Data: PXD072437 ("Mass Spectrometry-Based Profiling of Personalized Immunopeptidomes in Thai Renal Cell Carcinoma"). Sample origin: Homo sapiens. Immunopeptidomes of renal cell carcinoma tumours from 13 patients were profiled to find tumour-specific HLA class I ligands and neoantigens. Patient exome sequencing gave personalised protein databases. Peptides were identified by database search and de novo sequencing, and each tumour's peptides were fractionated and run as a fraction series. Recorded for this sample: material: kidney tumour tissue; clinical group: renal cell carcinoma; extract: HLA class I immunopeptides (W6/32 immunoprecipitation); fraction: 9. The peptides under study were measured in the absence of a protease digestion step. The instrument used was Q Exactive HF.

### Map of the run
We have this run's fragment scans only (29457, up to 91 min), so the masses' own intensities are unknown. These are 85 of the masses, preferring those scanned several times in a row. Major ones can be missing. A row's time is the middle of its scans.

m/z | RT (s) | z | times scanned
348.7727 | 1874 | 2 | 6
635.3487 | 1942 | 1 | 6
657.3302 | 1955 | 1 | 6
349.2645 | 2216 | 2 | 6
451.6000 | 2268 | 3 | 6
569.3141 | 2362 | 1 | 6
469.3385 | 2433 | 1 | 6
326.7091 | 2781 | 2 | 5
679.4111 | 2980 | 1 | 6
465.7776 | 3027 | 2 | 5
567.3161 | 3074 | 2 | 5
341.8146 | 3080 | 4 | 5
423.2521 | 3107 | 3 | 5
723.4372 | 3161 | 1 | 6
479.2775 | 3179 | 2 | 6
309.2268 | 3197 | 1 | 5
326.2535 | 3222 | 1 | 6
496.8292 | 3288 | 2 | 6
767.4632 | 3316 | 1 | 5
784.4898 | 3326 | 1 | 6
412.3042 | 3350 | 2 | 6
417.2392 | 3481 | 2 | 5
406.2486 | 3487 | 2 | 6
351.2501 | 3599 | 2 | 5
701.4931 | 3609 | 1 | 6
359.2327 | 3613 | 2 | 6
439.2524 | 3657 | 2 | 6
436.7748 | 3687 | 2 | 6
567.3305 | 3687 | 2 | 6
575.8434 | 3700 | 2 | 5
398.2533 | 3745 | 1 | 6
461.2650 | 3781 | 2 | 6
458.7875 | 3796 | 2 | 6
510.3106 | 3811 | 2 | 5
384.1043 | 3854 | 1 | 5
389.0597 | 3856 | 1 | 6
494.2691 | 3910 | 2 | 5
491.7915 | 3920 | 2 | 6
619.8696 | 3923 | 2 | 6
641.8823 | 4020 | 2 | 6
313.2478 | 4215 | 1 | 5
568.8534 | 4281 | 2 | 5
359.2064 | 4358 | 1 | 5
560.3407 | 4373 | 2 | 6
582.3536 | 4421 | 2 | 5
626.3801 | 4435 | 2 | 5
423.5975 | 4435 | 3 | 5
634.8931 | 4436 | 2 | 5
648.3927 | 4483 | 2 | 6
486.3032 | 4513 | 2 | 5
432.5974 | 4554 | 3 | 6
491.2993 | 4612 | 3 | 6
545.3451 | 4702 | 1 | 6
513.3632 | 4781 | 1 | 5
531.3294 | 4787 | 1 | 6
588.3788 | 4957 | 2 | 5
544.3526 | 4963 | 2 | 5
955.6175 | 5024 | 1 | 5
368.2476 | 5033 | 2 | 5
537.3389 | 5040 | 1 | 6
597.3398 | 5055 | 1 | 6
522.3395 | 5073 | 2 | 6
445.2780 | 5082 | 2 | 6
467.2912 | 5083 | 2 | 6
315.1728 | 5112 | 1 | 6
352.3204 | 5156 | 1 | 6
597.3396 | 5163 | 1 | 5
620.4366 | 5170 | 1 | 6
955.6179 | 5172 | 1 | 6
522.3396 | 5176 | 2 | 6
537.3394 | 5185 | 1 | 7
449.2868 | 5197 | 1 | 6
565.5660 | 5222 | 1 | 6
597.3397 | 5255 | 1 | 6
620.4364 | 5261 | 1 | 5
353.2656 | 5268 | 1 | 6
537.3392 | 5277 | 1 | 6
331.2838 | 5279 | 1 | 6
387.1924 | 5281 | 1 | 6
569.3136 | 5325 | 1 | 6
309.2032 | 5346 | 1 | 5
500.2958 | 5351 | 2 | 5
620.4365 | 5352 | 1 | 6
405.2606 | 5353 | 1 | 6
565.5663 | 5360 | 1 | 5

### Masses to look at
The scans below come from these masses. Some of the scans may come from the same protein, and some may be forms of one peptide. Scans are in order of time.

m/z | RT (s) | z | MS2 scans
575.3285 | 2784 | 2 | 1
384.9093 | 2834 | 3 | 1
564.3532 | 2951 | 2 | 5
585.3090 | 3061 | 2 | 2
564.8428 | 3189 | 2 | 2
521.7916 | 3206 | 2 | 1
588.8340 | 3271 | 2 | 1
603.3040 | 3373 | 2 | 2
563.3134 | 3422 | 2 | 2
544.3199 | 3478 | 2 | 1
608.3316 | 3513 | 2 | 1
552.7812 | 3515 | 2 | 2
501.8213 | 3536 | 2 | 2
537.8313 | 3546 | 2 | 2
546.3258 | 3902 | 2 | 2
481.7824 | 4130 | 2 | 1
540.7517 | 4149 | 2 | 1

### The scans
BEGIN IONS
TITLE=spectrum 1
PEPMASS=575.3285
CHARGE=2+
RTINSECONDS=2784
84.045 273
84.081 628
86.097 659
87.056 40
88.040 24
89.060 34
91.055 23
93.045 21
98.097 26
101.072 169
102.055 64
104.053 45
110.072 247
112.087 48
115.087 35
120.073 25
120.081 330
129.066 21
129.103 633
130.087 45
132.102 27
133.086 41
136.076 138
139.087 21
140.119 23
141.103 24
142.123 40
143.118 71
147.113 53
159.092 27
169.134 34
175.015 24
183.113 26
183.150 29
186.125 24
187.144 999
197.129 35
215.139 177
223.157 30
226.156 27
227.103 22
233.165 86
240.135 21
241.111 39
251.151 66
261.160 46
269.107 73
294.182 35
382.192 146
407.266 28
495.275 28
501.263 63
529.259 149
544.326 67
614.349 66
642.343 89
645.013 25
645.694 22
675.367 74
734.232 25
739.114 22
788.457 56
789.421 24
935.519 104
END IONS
Peak assignments: 147.11 (y1), 294.18 (y2), 407.27 (y3), 544.33 (y4), 675.37 (y5), 788.46 (y6), 935.52 (y7), 215.14 (b2), 129.10 (y1-H2O), 130.09 (y1-NH3), 197.13 (b2-H2O), 187.14 (a2), 223.16 (int(HI-CO)), 233.17 (int(IF-CO)), 241.11 (int(MH-CO)), 251.15 (int(HI)), 261.16 (int(IF)), 269.11 (int(MH)), 382.19 (int(IMH)), 495.28 (int(IMHI)), 529.26 (int(FIMH)), 84.08 (immonium K-NH3), 86.10 (immonium L/I), 104.05 (immonium M), 110.07 (immonium H), 120.08 (immonium F)
Proposed peptides:
  TIFIMHIFK [almost certain]

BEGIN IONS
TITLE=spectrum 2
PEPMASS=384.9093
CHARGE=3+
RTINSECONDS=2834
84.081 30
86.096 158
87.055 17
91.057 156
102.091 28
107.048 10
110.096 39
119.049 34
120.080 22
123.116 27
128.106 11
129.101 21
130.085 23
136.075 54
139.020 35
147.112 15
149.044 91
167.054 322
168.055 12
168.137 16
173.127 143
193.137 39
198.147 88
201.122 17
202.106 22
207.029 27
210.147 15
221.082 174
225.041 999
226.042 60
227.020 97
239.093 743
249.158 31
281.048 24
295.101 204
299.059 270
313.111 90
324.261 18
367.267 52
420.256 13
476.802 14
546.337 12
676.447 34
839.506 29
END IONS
Peak assignments: 147.11 (y1), 676.45 (y5), 839.51 (y6), 420.26 (y6^2), 476.80 (y7^2), 201.12 (b2), 129.10 (y1-H2O), 130.09 (y1-NH3), 546.34 (y4-NH3), 173.13 (a2), 84.08 (immonium K-NH3), 86.10 (immonium L/I), 120.08 (immonium F), 136.08 (immonium Y)
Proposed peptides:
  SLLYLRLFK [highly likely]

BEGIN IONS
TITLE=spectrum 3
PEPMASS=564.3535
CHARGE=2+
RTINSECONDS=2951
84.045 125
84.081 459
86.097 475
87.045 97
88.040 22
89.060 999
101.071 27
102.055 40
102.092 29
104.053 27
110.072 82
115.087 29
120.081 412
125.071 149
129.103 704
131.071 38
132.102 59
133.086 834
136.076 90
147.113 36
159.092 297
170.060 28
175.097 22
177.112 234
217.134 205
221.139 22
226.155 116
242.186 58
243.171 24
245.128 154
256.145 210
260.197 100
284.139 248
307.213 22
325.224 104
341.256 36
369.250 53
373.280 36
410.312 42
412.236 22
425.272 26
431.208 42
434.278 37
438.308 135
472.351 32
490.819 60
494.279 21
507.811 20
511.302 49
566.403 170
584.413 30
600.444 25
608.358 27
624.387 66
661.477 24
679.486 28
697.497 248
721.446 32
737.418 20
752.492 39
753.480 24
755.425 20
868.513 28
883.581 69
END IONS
Peak assignments: 132.10 (y1), 260.20 (y2), 373.28 (y3), 472.35 (y4), 600.44 (y5), 697.50 (y6), 883.58 (y7), 490.82 (y8^2), 245.13 (b2), 431.21 (b3), 755.43 (b6), 868.51 (b7), 242.19 (y2-H2O), 243.17 (y2-NH3), 737.42 (b6-H2O), 217.13 (a2), 325.22 (int(PKV)), 341.26 (int(KVL)), 412.24 (int(WPK)), 438.31 (int(PKVL)), 511.30 (int(WPKV)), 566.40 (int(PKVLK)), 608.36 (int(PWPKV)), 84.08 (immonium K-NH3), 86.10 (immonium L/I), 120.08 (immonium F), 159.09 (immonium W)
Proposed peptides:
  FPWPKVLKI [almost certain]

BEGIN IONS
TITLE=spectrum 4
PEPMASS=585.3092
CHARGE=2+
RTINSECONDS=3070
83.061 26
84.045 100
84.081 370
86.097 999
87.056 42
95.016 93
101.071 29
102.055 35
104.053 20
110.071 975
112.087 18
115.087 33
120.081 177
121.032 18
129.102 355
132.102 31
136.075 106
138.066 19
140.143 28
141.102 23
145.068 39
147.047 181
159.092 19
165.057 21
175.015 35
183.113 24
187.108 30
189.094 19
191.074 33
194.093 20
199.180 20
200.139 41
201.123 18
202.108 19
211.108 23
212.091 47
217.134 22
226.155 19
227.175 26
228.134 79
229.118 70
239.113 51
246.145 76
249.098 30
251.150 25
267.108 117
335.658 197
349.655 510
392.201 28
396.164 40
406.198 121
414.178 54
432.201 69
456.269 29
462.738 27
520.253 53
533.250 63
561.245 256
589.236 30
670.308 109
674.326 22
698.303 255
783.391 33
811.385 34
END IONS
Peak assignments: 132.10 (y1), 246.15 (y2), 267.11 (b2), 414.18 (b3), 561.25 (b4), 698.30 (b5), 349.66 (b5^2), 811.39 (b6), 406.20 (b6^2), 462.74 (b7^2), 228.13 (y2-H2O), 229.12 (y2-NH3), 249.10 (b2-H2O), 396.16 (b3-H2O), 239.11 (a2), 533.25 (a4), 670.31 (a5), 783.39 (a6), 199.18 (int(IL-CO)), 227.18 (int(IL)), 251.15 (int(HI)), 432.20 (int(FFH)), 84.05 (immonium E-H2O), 86.10 (immonium L/I), 87.06 (immonium N), 102.06 (immonium E), 110.07 (immonium H), 120.08 (immonium F)
Proposed peptides:
  HEFFHILNL [highly likely]

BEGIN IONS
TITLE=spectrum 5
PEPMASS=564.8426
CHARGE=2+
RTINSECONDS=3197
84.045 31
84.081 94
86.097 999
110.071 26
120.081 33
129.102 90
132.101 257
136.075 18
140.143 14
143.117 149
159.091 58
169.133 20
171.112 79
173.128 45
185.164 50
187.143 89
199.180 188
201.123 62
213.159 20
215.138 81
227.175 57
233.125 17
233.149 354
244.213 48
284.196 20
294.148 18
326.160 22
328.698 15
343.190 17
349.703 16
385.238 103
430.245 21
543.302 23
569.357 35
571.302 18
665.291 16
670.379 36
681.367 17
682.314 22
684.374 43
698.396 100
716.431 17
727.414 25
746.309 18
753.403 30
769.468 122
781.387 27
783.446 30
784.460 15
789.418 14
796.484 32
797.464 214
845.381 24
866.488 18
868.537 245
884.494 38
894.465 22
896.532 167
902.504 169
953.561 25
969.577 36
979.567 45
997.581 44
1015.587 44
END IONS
Peak assignments: 132.10 (y1), 233.15 (y2), 716.43 (y6), 902.50 (y7), 1015.59 (y8), 227.18 (b2), 569.36 (b4), 698.40 (b5), 349.70 (b5^2), 797.46 (b6), 896.53 (b7), 997.58 (b8), 215.14 (y2-H2O), 884.49 (y7-H2O), 681.37 (b5-NH3), 979.57 (b8-H2O), 199.18 (a2), 769.47 (a6), 868.54 (a7), 173.13 (int(VT-CO)), 201.12 (int(VT)), 343.19 (int(WR)), 84.05 (immonium E-H2O), 86.10 (immonium L/I), 159.09 (immonium W)
Proposed peptides:
  ILWREVVTL [almost certain]

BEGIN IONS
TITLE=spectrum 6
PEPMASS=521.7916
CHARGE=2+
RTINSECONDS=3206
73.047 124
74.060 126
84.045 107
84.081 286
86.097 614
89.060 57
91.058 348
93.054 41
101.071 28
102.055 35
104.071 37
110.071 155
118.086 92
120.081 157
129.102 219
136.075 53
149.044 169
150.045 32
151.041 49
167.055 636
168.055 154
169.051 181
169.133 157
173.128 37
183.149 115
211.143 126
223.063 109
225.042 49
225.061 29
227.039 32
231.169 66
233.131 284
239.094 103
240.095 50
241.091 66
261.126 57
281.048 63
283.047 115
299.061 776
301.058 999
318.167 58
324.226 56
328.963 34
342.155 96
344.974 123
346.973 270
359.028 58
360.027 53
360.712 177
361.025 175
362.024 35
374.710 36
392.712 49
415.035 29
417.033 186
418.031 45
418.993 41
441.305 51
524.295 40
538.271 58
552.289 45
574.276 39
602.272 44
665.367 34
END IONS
Peak assignments: nothing assigned
Proposed peptides: no confident match

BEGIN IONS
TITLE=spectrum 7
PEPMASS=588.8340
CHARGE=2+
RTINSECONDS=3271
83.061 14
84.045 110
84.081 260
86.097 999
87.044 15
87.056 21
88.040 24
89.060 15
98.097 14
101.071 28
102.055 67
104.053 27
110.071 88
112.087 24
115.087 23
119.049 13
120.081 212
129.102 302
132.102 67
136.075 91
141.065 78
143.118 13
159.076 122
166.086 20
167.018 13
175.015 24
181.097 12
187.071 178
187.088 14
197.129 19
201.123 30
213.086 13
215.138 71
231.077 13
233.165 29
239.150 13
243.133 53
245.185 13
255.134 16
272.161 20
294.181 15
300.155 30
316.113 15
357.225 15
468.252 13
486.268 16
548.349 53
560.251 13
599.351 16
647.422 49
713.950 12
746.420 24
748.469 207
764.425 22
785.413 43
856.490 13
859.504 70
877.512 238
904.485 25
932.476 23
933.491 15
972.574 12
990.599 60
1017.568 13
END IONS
Peak assignments: 132.10 (y1), 245.19 (y2), 548.35 (y4), 647.42 (y5), 748.47 (y6), 877.51 (y7), 990.60 (y8), 187.07 (b2), 300.16 (b3), 785.41 (b7), 932.48 (b8), 859.50 (y7-H2O), 159.08 (a2), 272.16 (a3), 904.49 (a8), 201.12 (int(TV)), 215.14 (int(EI-CO)), 243.13 (int(EI)), 357.23 (int(TVR)), 486.27 (int(ETVR)), 84.05 (immonium E-H2O), 86.10 (immonium L/I), 102.06 (immonium E), 112.09 (immonium R-NH3), 120.08 (immonium F)
Proposed peptides:
  GEIETVRFLL [almost certain]

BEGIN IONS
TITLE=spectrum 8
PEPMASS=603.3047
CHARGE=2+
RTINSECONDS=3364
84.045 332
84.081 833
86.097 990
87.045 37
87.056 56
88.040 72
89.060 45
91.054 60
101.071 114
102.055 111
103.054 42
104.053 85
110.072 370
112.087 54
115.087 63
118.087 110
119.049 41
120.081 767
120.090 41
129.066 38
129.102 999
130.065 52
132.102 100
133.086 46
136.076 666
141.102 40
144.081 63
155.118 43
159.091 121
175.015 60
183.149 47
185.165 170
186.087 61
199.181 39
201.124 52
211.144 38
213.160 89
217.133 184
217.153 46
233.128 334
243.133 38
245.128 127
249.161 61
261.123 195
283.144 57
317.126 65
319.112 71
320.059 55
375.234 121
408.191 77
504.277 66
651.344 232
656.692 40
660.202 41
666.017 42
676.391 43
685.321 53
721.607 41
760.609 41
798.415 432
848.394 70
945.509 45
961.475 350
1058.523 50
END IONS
Peak assignments: 132.10 (y1), 375.23 (y3), 504.28 (y4), 651.34 (y5), 798.42 (y6), 961.48 (y7), 1058.52 (y8), 245.13 (b2), 408.19 (b3), 217.13 (a2), 233.13 (int(PY-CO)), 261.12 (int(PY)), 84.05 (immonium E-H2O), 86.10 (immonium L/I), 102.06 (immonium E), 112.09 (immonium R-NH3), 120.08 (immonium F), 136.08 (immonium Y)
Proposed peptides:
  FPYFFESRI [almost certain]

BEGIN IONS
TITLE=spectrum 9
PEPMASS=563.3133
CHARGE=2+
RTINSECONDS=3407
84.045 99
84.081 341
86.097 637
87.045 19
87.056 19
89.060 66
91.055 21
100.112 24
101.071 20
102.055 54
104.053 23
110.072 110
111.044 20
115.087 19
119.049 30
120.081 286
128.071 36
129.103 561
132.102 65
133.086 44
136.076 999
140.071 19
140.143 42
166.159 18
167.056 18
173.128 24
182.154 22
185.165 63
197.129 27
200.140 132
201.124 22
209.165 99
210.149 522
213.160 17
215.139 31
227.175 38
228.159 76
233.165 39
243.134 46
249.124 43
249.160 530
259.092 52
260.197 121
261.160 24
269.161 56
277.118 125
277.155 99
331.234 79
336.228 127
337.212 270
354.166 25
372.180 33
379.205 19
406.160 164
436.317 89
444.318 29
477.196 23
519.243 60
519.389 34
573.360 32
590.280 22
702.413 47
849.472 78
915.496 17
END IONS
Peak assignments: 132.10 (y1), 260.20 (y2), 331.23 (y3), 444.32 (y4), 573.36 (y5), 849.47 (y7), 277.16 (b2), 249.16 (a2), 200.14 (int(AK)), 215.14 (int(EI-CO)), 233.17 (int(LF-CO)), 243.13 (int(EI)), 249.12 (int(FE-CO)), 259.09 (int(EE)), 261.16 (int(LF)), 277.12 (int(FE)), 406.16 (int(FEE)), 519.24 (int(LFEE)), 84.05 (immonium E-H2O), 84.08 (immonium K-NH3), 86.10 (immonium L/I), 102.06 (immonium E), 120.08 (immonium F), 136.08 (immonium Y)
Proposed peptides:
  YLFEEIAKI [almost certain]

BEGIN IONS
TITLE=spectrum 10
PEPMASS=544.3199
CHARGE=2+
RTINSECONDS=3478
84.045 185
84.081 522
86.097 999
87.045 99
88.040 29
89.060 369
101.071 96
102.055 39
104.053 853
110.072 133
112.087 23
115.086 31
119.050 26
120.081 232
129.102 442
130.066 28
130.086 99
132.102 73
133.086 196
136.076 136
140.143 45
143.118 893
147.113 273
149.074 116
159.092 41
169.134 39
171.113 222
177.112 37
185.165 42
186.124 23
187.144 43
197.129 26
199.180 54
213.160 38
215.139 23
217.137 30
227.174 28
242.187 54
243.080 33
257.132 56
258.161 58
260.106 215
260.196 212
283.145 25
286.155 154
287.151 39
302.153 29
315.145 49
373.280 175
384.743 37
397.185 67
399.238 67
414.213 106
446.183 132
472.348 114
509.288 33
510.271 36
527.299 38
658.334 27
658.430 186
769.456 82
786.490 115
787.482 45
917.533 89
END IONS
Peak assignments: 147.11 (y1), 260.20 (y2), 373.28 (y3), 472.35 (y4), 658.43 (y5), 786.49 (y6), 917.53 (y7), 171.11 (b2), 302.15 (b3), 129.10 (y1-H2O), 130.09 (y1-NH3), 242.19 (y2-H2O), 769.46 (y6-NH3), 143.12 (a2), 185.17 (int(VI-CO)), 199.18 (int(IL-CO)), 213.16 (int(VI)), 227.17 (int(IL)), 258.16 (int(WV-CO)), 260.11 (int(MQ)), 286.16 (int(WV)), 287.15 (int(QW-CO)), 315.15 (int(QW)), 399.24 (int(WVI)), 414.21 (int(QWV)), 446.18 (int(MQW)), 527.30 (int(QWVI)), 84.05 (immonium Q-NH3), 84.08 (immonium K-NH3), 86.10 (immonium L/I), 101.07 (immonium Q), 104.05 (immonium M), 159.09 (immonium W)
Proposed peptides:
  GLMQWVILK [almost certain]

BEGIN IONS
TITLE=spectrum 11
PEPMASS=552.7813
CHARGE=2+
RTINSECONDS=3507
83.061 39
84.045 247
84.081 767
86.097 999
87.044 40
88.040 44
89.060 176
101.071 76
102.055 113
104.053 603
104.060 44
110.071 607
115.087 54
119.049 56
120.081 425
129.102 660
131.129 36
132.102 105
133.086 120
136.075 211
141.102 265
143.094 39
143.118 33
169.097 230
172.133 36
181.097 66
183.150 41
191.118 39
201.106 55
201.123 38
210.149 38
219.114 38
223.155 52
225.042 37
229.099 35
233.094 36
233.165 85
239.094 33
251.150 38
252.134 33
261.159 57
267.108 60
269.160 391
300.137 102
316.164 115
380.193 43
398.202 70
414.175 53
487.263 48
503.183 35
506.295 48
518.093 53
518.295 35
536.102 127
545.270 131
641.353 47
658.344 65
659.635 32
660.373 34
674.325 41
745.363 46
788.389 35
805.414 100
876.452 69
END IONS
Peak assignments: 132.10 (y1), 269.16 (y2), 398.20 (y3), 545.27 (y4), 658.34 (y5), 805.41 (y6), 876.45 (y7), 487.26 (y8^2), 229.10 (b2), 300.14 (b3), 251.15 (y2-H2O), 380.19 (y3-H2O), 201.11 (a2), 141.10 (int(PA-CO)), 169.10 (int(PA)), 191.12 (int(AF-CO)), 219.11 (int(AF)), 233.17 (int(FI-CO)), 261.16 (int(FI)), 267.11 (int(EH)), 316.16 (int(PAF)), 414.18 (int(FEH)), 84.05 (immonium E-H2O), 86.10 (immonium L/I), 102.06 (immonium E), 104.05 (immonium M), 110.07 (immonium H), 120.08 (immonium F)
Proposed peptides:
  MPAFIFEHI [almost certain]

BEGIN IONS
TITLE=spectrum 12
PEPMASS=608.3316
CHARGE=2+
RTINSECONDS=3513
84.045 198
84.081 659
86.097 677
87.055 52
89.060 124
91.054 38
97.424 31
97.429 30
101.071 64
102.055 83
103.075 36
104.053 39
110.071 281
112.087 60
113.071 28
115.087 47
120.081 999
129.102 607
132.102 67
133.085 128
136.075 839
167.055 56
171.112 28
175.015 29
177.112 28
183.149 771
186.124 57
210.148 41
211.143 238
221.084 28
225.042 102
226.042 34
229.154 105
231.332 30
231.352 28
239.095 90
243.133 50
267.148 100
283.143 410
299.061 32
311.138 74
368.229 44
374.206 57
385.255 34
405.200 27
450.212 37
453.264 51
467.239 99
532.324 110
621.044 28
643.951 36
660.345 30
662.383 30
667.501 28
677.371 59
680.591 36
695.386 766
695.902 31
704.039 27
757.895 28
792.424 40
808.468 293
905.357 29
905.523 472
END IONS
Peak assignments: 132.10 (y1), 229.15 (y2), 385.26 (y3), 532.32 (y4), 695.39 (y5), 808.47 (y6), 905.52 (y7), 453.26 (y7^2), 311.14 (b2), 211.14 (y2-H2O), 368.23 (y3-NH3), 283.14 (a2), 374.21 (int(YPI)), 467.24 (int(YFR)), 677.37 (int(PIYFR)), 86.10 (immonium L/I), 112.09 (immonium R-NH3), 120.08 (immonium F), 136.08 (immonium Y)
Proposed peptides:
  FYPIYFRPL [almost certain]

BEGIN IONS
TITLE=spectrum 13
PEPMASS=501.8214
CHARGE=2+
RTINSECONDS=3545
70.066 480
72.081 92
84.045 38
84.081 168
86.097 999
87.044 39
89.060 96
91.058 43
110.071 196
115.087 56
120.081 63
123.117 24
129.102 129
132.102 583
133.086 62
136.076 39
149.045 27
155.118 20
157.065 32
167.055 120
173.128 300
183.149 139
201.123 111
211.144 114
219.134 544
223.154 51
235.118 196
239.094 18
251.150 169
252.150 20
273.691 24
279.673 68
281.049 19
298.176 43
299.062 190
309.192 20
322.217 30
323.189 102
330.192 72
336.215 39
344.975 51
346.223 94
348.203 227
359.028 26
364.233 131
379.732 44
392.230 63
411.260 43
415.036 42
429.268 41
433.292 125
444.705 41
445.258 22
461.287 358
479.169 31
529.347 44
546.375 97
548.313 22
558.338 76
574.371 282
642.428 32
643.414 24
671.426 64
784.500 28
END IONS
Peak assignments: 132.10 (y1), 219.13 (y2), 429.27 (y4), 211.14 (b2), 348.20 (b3), 461.29 (b4), 574.37 (b5), 671.43 (b6), 336.22 (b6^2), 784.50 (b7), 201.12 (y2-H2O), 411.26 (y4-H2O), 330.19 (b3-H2O), 183.15 (a2), 433.29 (a4), 546.38 (a5), 223.15 (int(HL-CO)), 235.12 (int(PH)), 251.15 (int(HL)), 298.18 (int(PLS)), 364.23 (int(HLI)), 558.34 (int(PHLIP)), 70.07 (immonium P), 86.10 (immonium L/I), 110.07 (immonium H)
Proposed peptides:
  LPHLIPLSI [highly likely]

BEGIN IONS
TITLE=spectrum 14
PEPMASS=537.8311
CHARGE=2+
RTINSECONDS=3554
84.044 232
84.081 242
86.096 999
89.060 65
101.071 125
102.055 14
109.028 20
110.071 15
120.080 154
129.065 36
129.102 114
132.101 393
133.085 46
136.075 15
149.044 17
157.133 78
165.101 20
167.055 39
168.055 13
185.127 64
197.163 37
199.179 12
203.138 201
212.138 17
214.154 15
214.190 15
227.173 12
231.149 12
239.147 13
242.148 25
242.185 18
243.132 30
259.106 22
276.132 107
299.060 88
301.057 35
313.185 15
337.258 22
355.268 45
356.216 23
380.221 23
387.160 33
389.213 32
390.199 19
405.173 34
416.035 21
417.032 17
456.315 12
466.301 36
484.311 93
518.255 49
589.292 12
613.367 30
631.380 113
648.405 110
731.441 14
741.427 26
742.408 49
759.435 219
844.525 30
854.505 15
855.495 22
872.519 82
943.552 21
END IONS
Peak assignments: 132.10 (y1), 203.14 (y2), 242.19 (b2), 355.27 (b3), 484.31 (b4), 631.38 (b5), 759.44 (b6), 380.22 (b6^2), 872.52 (b7), 943.55 (b8), 185.13 (y2-H2O), 337.26 (b3-H2O), 466.30 (b4-H2O), 613.37 (b5-H2O), 741.43 (b6-H2O), 742.41 (b6-NH3), 854.51 (b7-H2O), 855.50 (b7-NH3), 214.19 (a2), 456.32 (a4), 731.44 (a6), 844.53 (a7), 199.18 (int(LL-CO)), 214.15 (int(QL-CO)), 227.17 (int(LL)), 242.15 (int(QL)), 243.13 (int(LE)), 276.13 (int(FQ)), 313.19 (int(QLA)), 356.22 (int(LLE)), 389.21 (int(FQL)), 390.20 (int(LEF)), 405.17 (int(EFQ)), 518.26 (int(LEFQ)), 84.04 (immonium E-H2O), 84.08 (immonium K-NH3), 86.10 (immonium L/I), 101.07 (immonium Q), 102.06 (immonium E), 120.08 (immonium F)
Proposed peptides:
  KLLEFQLAL [almost certain]

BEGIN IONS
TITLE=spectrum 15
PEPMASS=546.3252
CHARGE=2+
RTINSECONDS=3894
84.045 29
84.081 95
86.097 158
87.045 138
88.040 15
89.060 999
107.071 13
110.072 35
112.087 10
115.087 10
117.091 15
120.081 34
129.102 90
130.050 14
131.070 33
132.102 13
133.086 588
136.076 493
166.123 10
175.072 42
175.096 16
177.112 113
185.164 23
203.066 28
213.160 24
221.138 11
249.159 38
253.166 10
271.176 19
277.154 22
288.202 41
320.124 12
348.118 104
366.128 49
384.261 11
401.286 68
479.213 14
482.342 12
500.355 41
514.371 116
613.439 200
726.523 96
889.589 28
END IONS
Peak assignments: 132.10 (y1), 288.20 (y2), 401.29 (y3), 514.37 (y4), 613.44 (y5), 726.52 (y6), 889.59 (y7), 203.07 (b2), 366.13 (b3), 479.21 (b4), 271.18 (y2-NH3), 384.26 (y3-NH3), 348.12 (b3-H2O), 88.04 (a1), 175.07 (a2), 482.34 (int(VLIR)), 86.10 (immonium L/I), 112.09 (immonium R-NH3), 136.08 (immonium Y)
Proposed peptides:
  DSYLVLIRI [almost certain]

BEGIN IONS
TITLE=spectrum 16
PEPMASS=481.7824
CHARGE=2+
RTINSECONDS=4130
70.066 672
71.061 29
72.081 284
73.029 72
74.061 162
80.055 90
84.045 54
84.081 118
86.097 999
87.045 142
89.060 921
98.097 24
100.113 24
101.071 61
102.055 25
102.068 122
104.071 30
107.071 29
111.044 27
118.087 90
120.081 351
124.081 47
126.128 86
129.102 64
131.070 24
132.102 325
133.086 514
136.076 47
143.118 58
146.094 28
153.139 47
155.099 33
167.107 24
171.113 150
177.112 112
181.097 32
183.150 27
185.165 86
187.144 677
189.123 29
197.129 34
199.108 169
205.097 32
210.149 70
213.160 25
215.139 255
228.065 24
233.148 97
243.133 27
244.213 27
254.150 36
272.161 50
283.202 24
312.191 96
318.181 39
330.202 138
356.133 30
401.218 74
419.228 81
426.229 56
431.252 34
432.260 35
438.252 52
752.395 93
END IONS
Peak assignments: 132.10 (y1), 233.15 (y2), 330.20 (y3), 431.25 (y4), 215.14 (b2), 419.23 (b4), 312.19 (y3-H2O), 197.13 (b2-H2O), 401.22 (b4-H2O), 74.06 (a1), 187.14 (a2), 143.12 (int(GL-CO)), 171.11 (int(GL)), 181.10 (int(TP-H2O)), 199.11 (int(TP)), 205.10 (int(FG)), 254.15 (int(GLT-H2O)), 272.16 (int(GLT)), 318.18 (int(LFG)), 70.07 (immonium P), 86.10 (immonium L/I), 120.08 (immonium F)
Proposed peptides:
  TLFGLTPTL [highly likely]

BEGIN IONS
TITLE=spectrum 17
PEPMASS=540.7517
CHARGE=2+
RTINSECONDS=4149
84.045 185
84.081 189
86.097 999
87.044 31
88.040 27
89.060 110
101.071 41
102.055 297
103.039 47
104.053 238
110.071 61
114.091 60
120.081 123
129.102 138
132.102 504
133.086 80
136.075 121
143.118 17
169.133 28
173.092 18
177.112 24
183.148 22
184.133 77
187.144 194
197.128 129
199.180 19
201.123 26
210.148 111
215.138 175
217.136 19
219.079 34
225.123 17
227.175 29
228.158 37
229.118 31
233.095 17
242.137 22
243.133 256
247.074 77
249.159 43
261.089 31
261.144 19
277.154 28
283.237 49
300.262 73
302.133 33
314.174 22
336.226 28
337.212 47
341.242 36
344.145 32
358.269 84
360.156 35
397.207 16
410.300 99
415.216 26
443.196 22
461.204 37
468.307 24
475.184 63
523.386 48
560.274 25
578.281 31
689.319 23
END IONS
Peak assignments: 132.10 (y1), 261.14 (y2), 215.14 (b2), 461.20 (b4), 689.32 (b6), 114.09 (y1-H2O), 243.13 (y2-H2O), 197.13 (b2-H2O), 443.20 (b4-H2O), 187.14 (a2), 201.12 (int(DL-CO)), 219.08 (int(MD-CO)), 229.12 (int(DL)), 233.10 (int(ME-CO)), 247.07 (int(MD)), 261.09 (int(ME)), 344.15 (int(DLD)), 360.16 (int(LMD)), 475.18 (int(MDLD)), 84.05 (immonium E-H2O), 86.10 (immonium L/I), 88.04 (immonium D), 102.06 (immonium E), 104.05 (immonium M)
Proposed peptides:
  TLMDLDMEL [almost certain]

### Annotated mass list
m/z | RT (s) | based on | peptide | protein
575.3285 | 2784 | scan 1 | TIFIMHIFK | HM13
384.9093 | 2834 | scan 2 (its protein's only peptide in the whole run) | SLLYLRLFK | AFF4 (rests on one peptide)
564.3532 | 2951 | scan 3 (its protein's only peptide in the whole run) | FPWPKVLKI | EPB41 (rests on one peptide)
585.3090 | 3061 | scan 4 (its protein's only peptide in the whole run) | HEFFHILNL | CNOT8 (rests on one peptide)
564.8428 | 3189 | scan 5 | ILWREVVTL | HSF4
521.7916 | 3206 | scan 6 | unknown | -
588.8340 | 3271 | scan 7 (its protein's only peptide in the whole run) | GEIETVRFLL | RFXANK (rests on one peptide)
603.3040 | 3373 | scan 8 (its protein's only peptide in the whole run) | FPYFFESRI | ZCCHC4 (rests on one peptide)
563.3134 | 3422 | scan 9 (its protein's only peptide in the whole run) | YLFEEIAKI | TEPSIN (rests on one peptide)
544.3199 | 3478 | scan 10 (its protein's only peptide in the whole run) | GLMQWVILK | SLC28A1 (rests on one peptide)
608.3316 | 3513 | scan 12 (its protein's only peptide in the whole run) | FYPIYFRPL | SMIM20 (rests on one peptide)
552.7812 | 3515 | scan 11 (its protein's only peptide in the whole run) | MPAFIFEHI | SDCBP (rests on one peptide)
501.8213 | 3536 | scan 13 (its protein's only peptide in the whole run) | LPHLIPLSI | SCYL2 (rests on one peptide)
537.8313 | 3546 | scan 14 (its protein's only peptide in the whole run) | KLLEFQLAL | STIP1 (rests on one peptide)
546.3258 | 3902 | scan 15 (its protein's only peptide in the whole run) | DSYLVLIRI | PTPN3 (rests on one peptide)
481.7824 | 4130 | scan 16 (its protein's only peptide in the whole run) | TLFGLTPTL | SCAP (rests on one peptide)
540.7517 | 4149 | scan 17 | TLMDLDMEL | HSF4

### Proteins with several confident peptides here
- Scans 5 and 17: 2 peptides of Heat shock factor protein 4 (HSF4, Q9ULV5). These scans cover residues 166-174 and 408-416 of its 492 residues.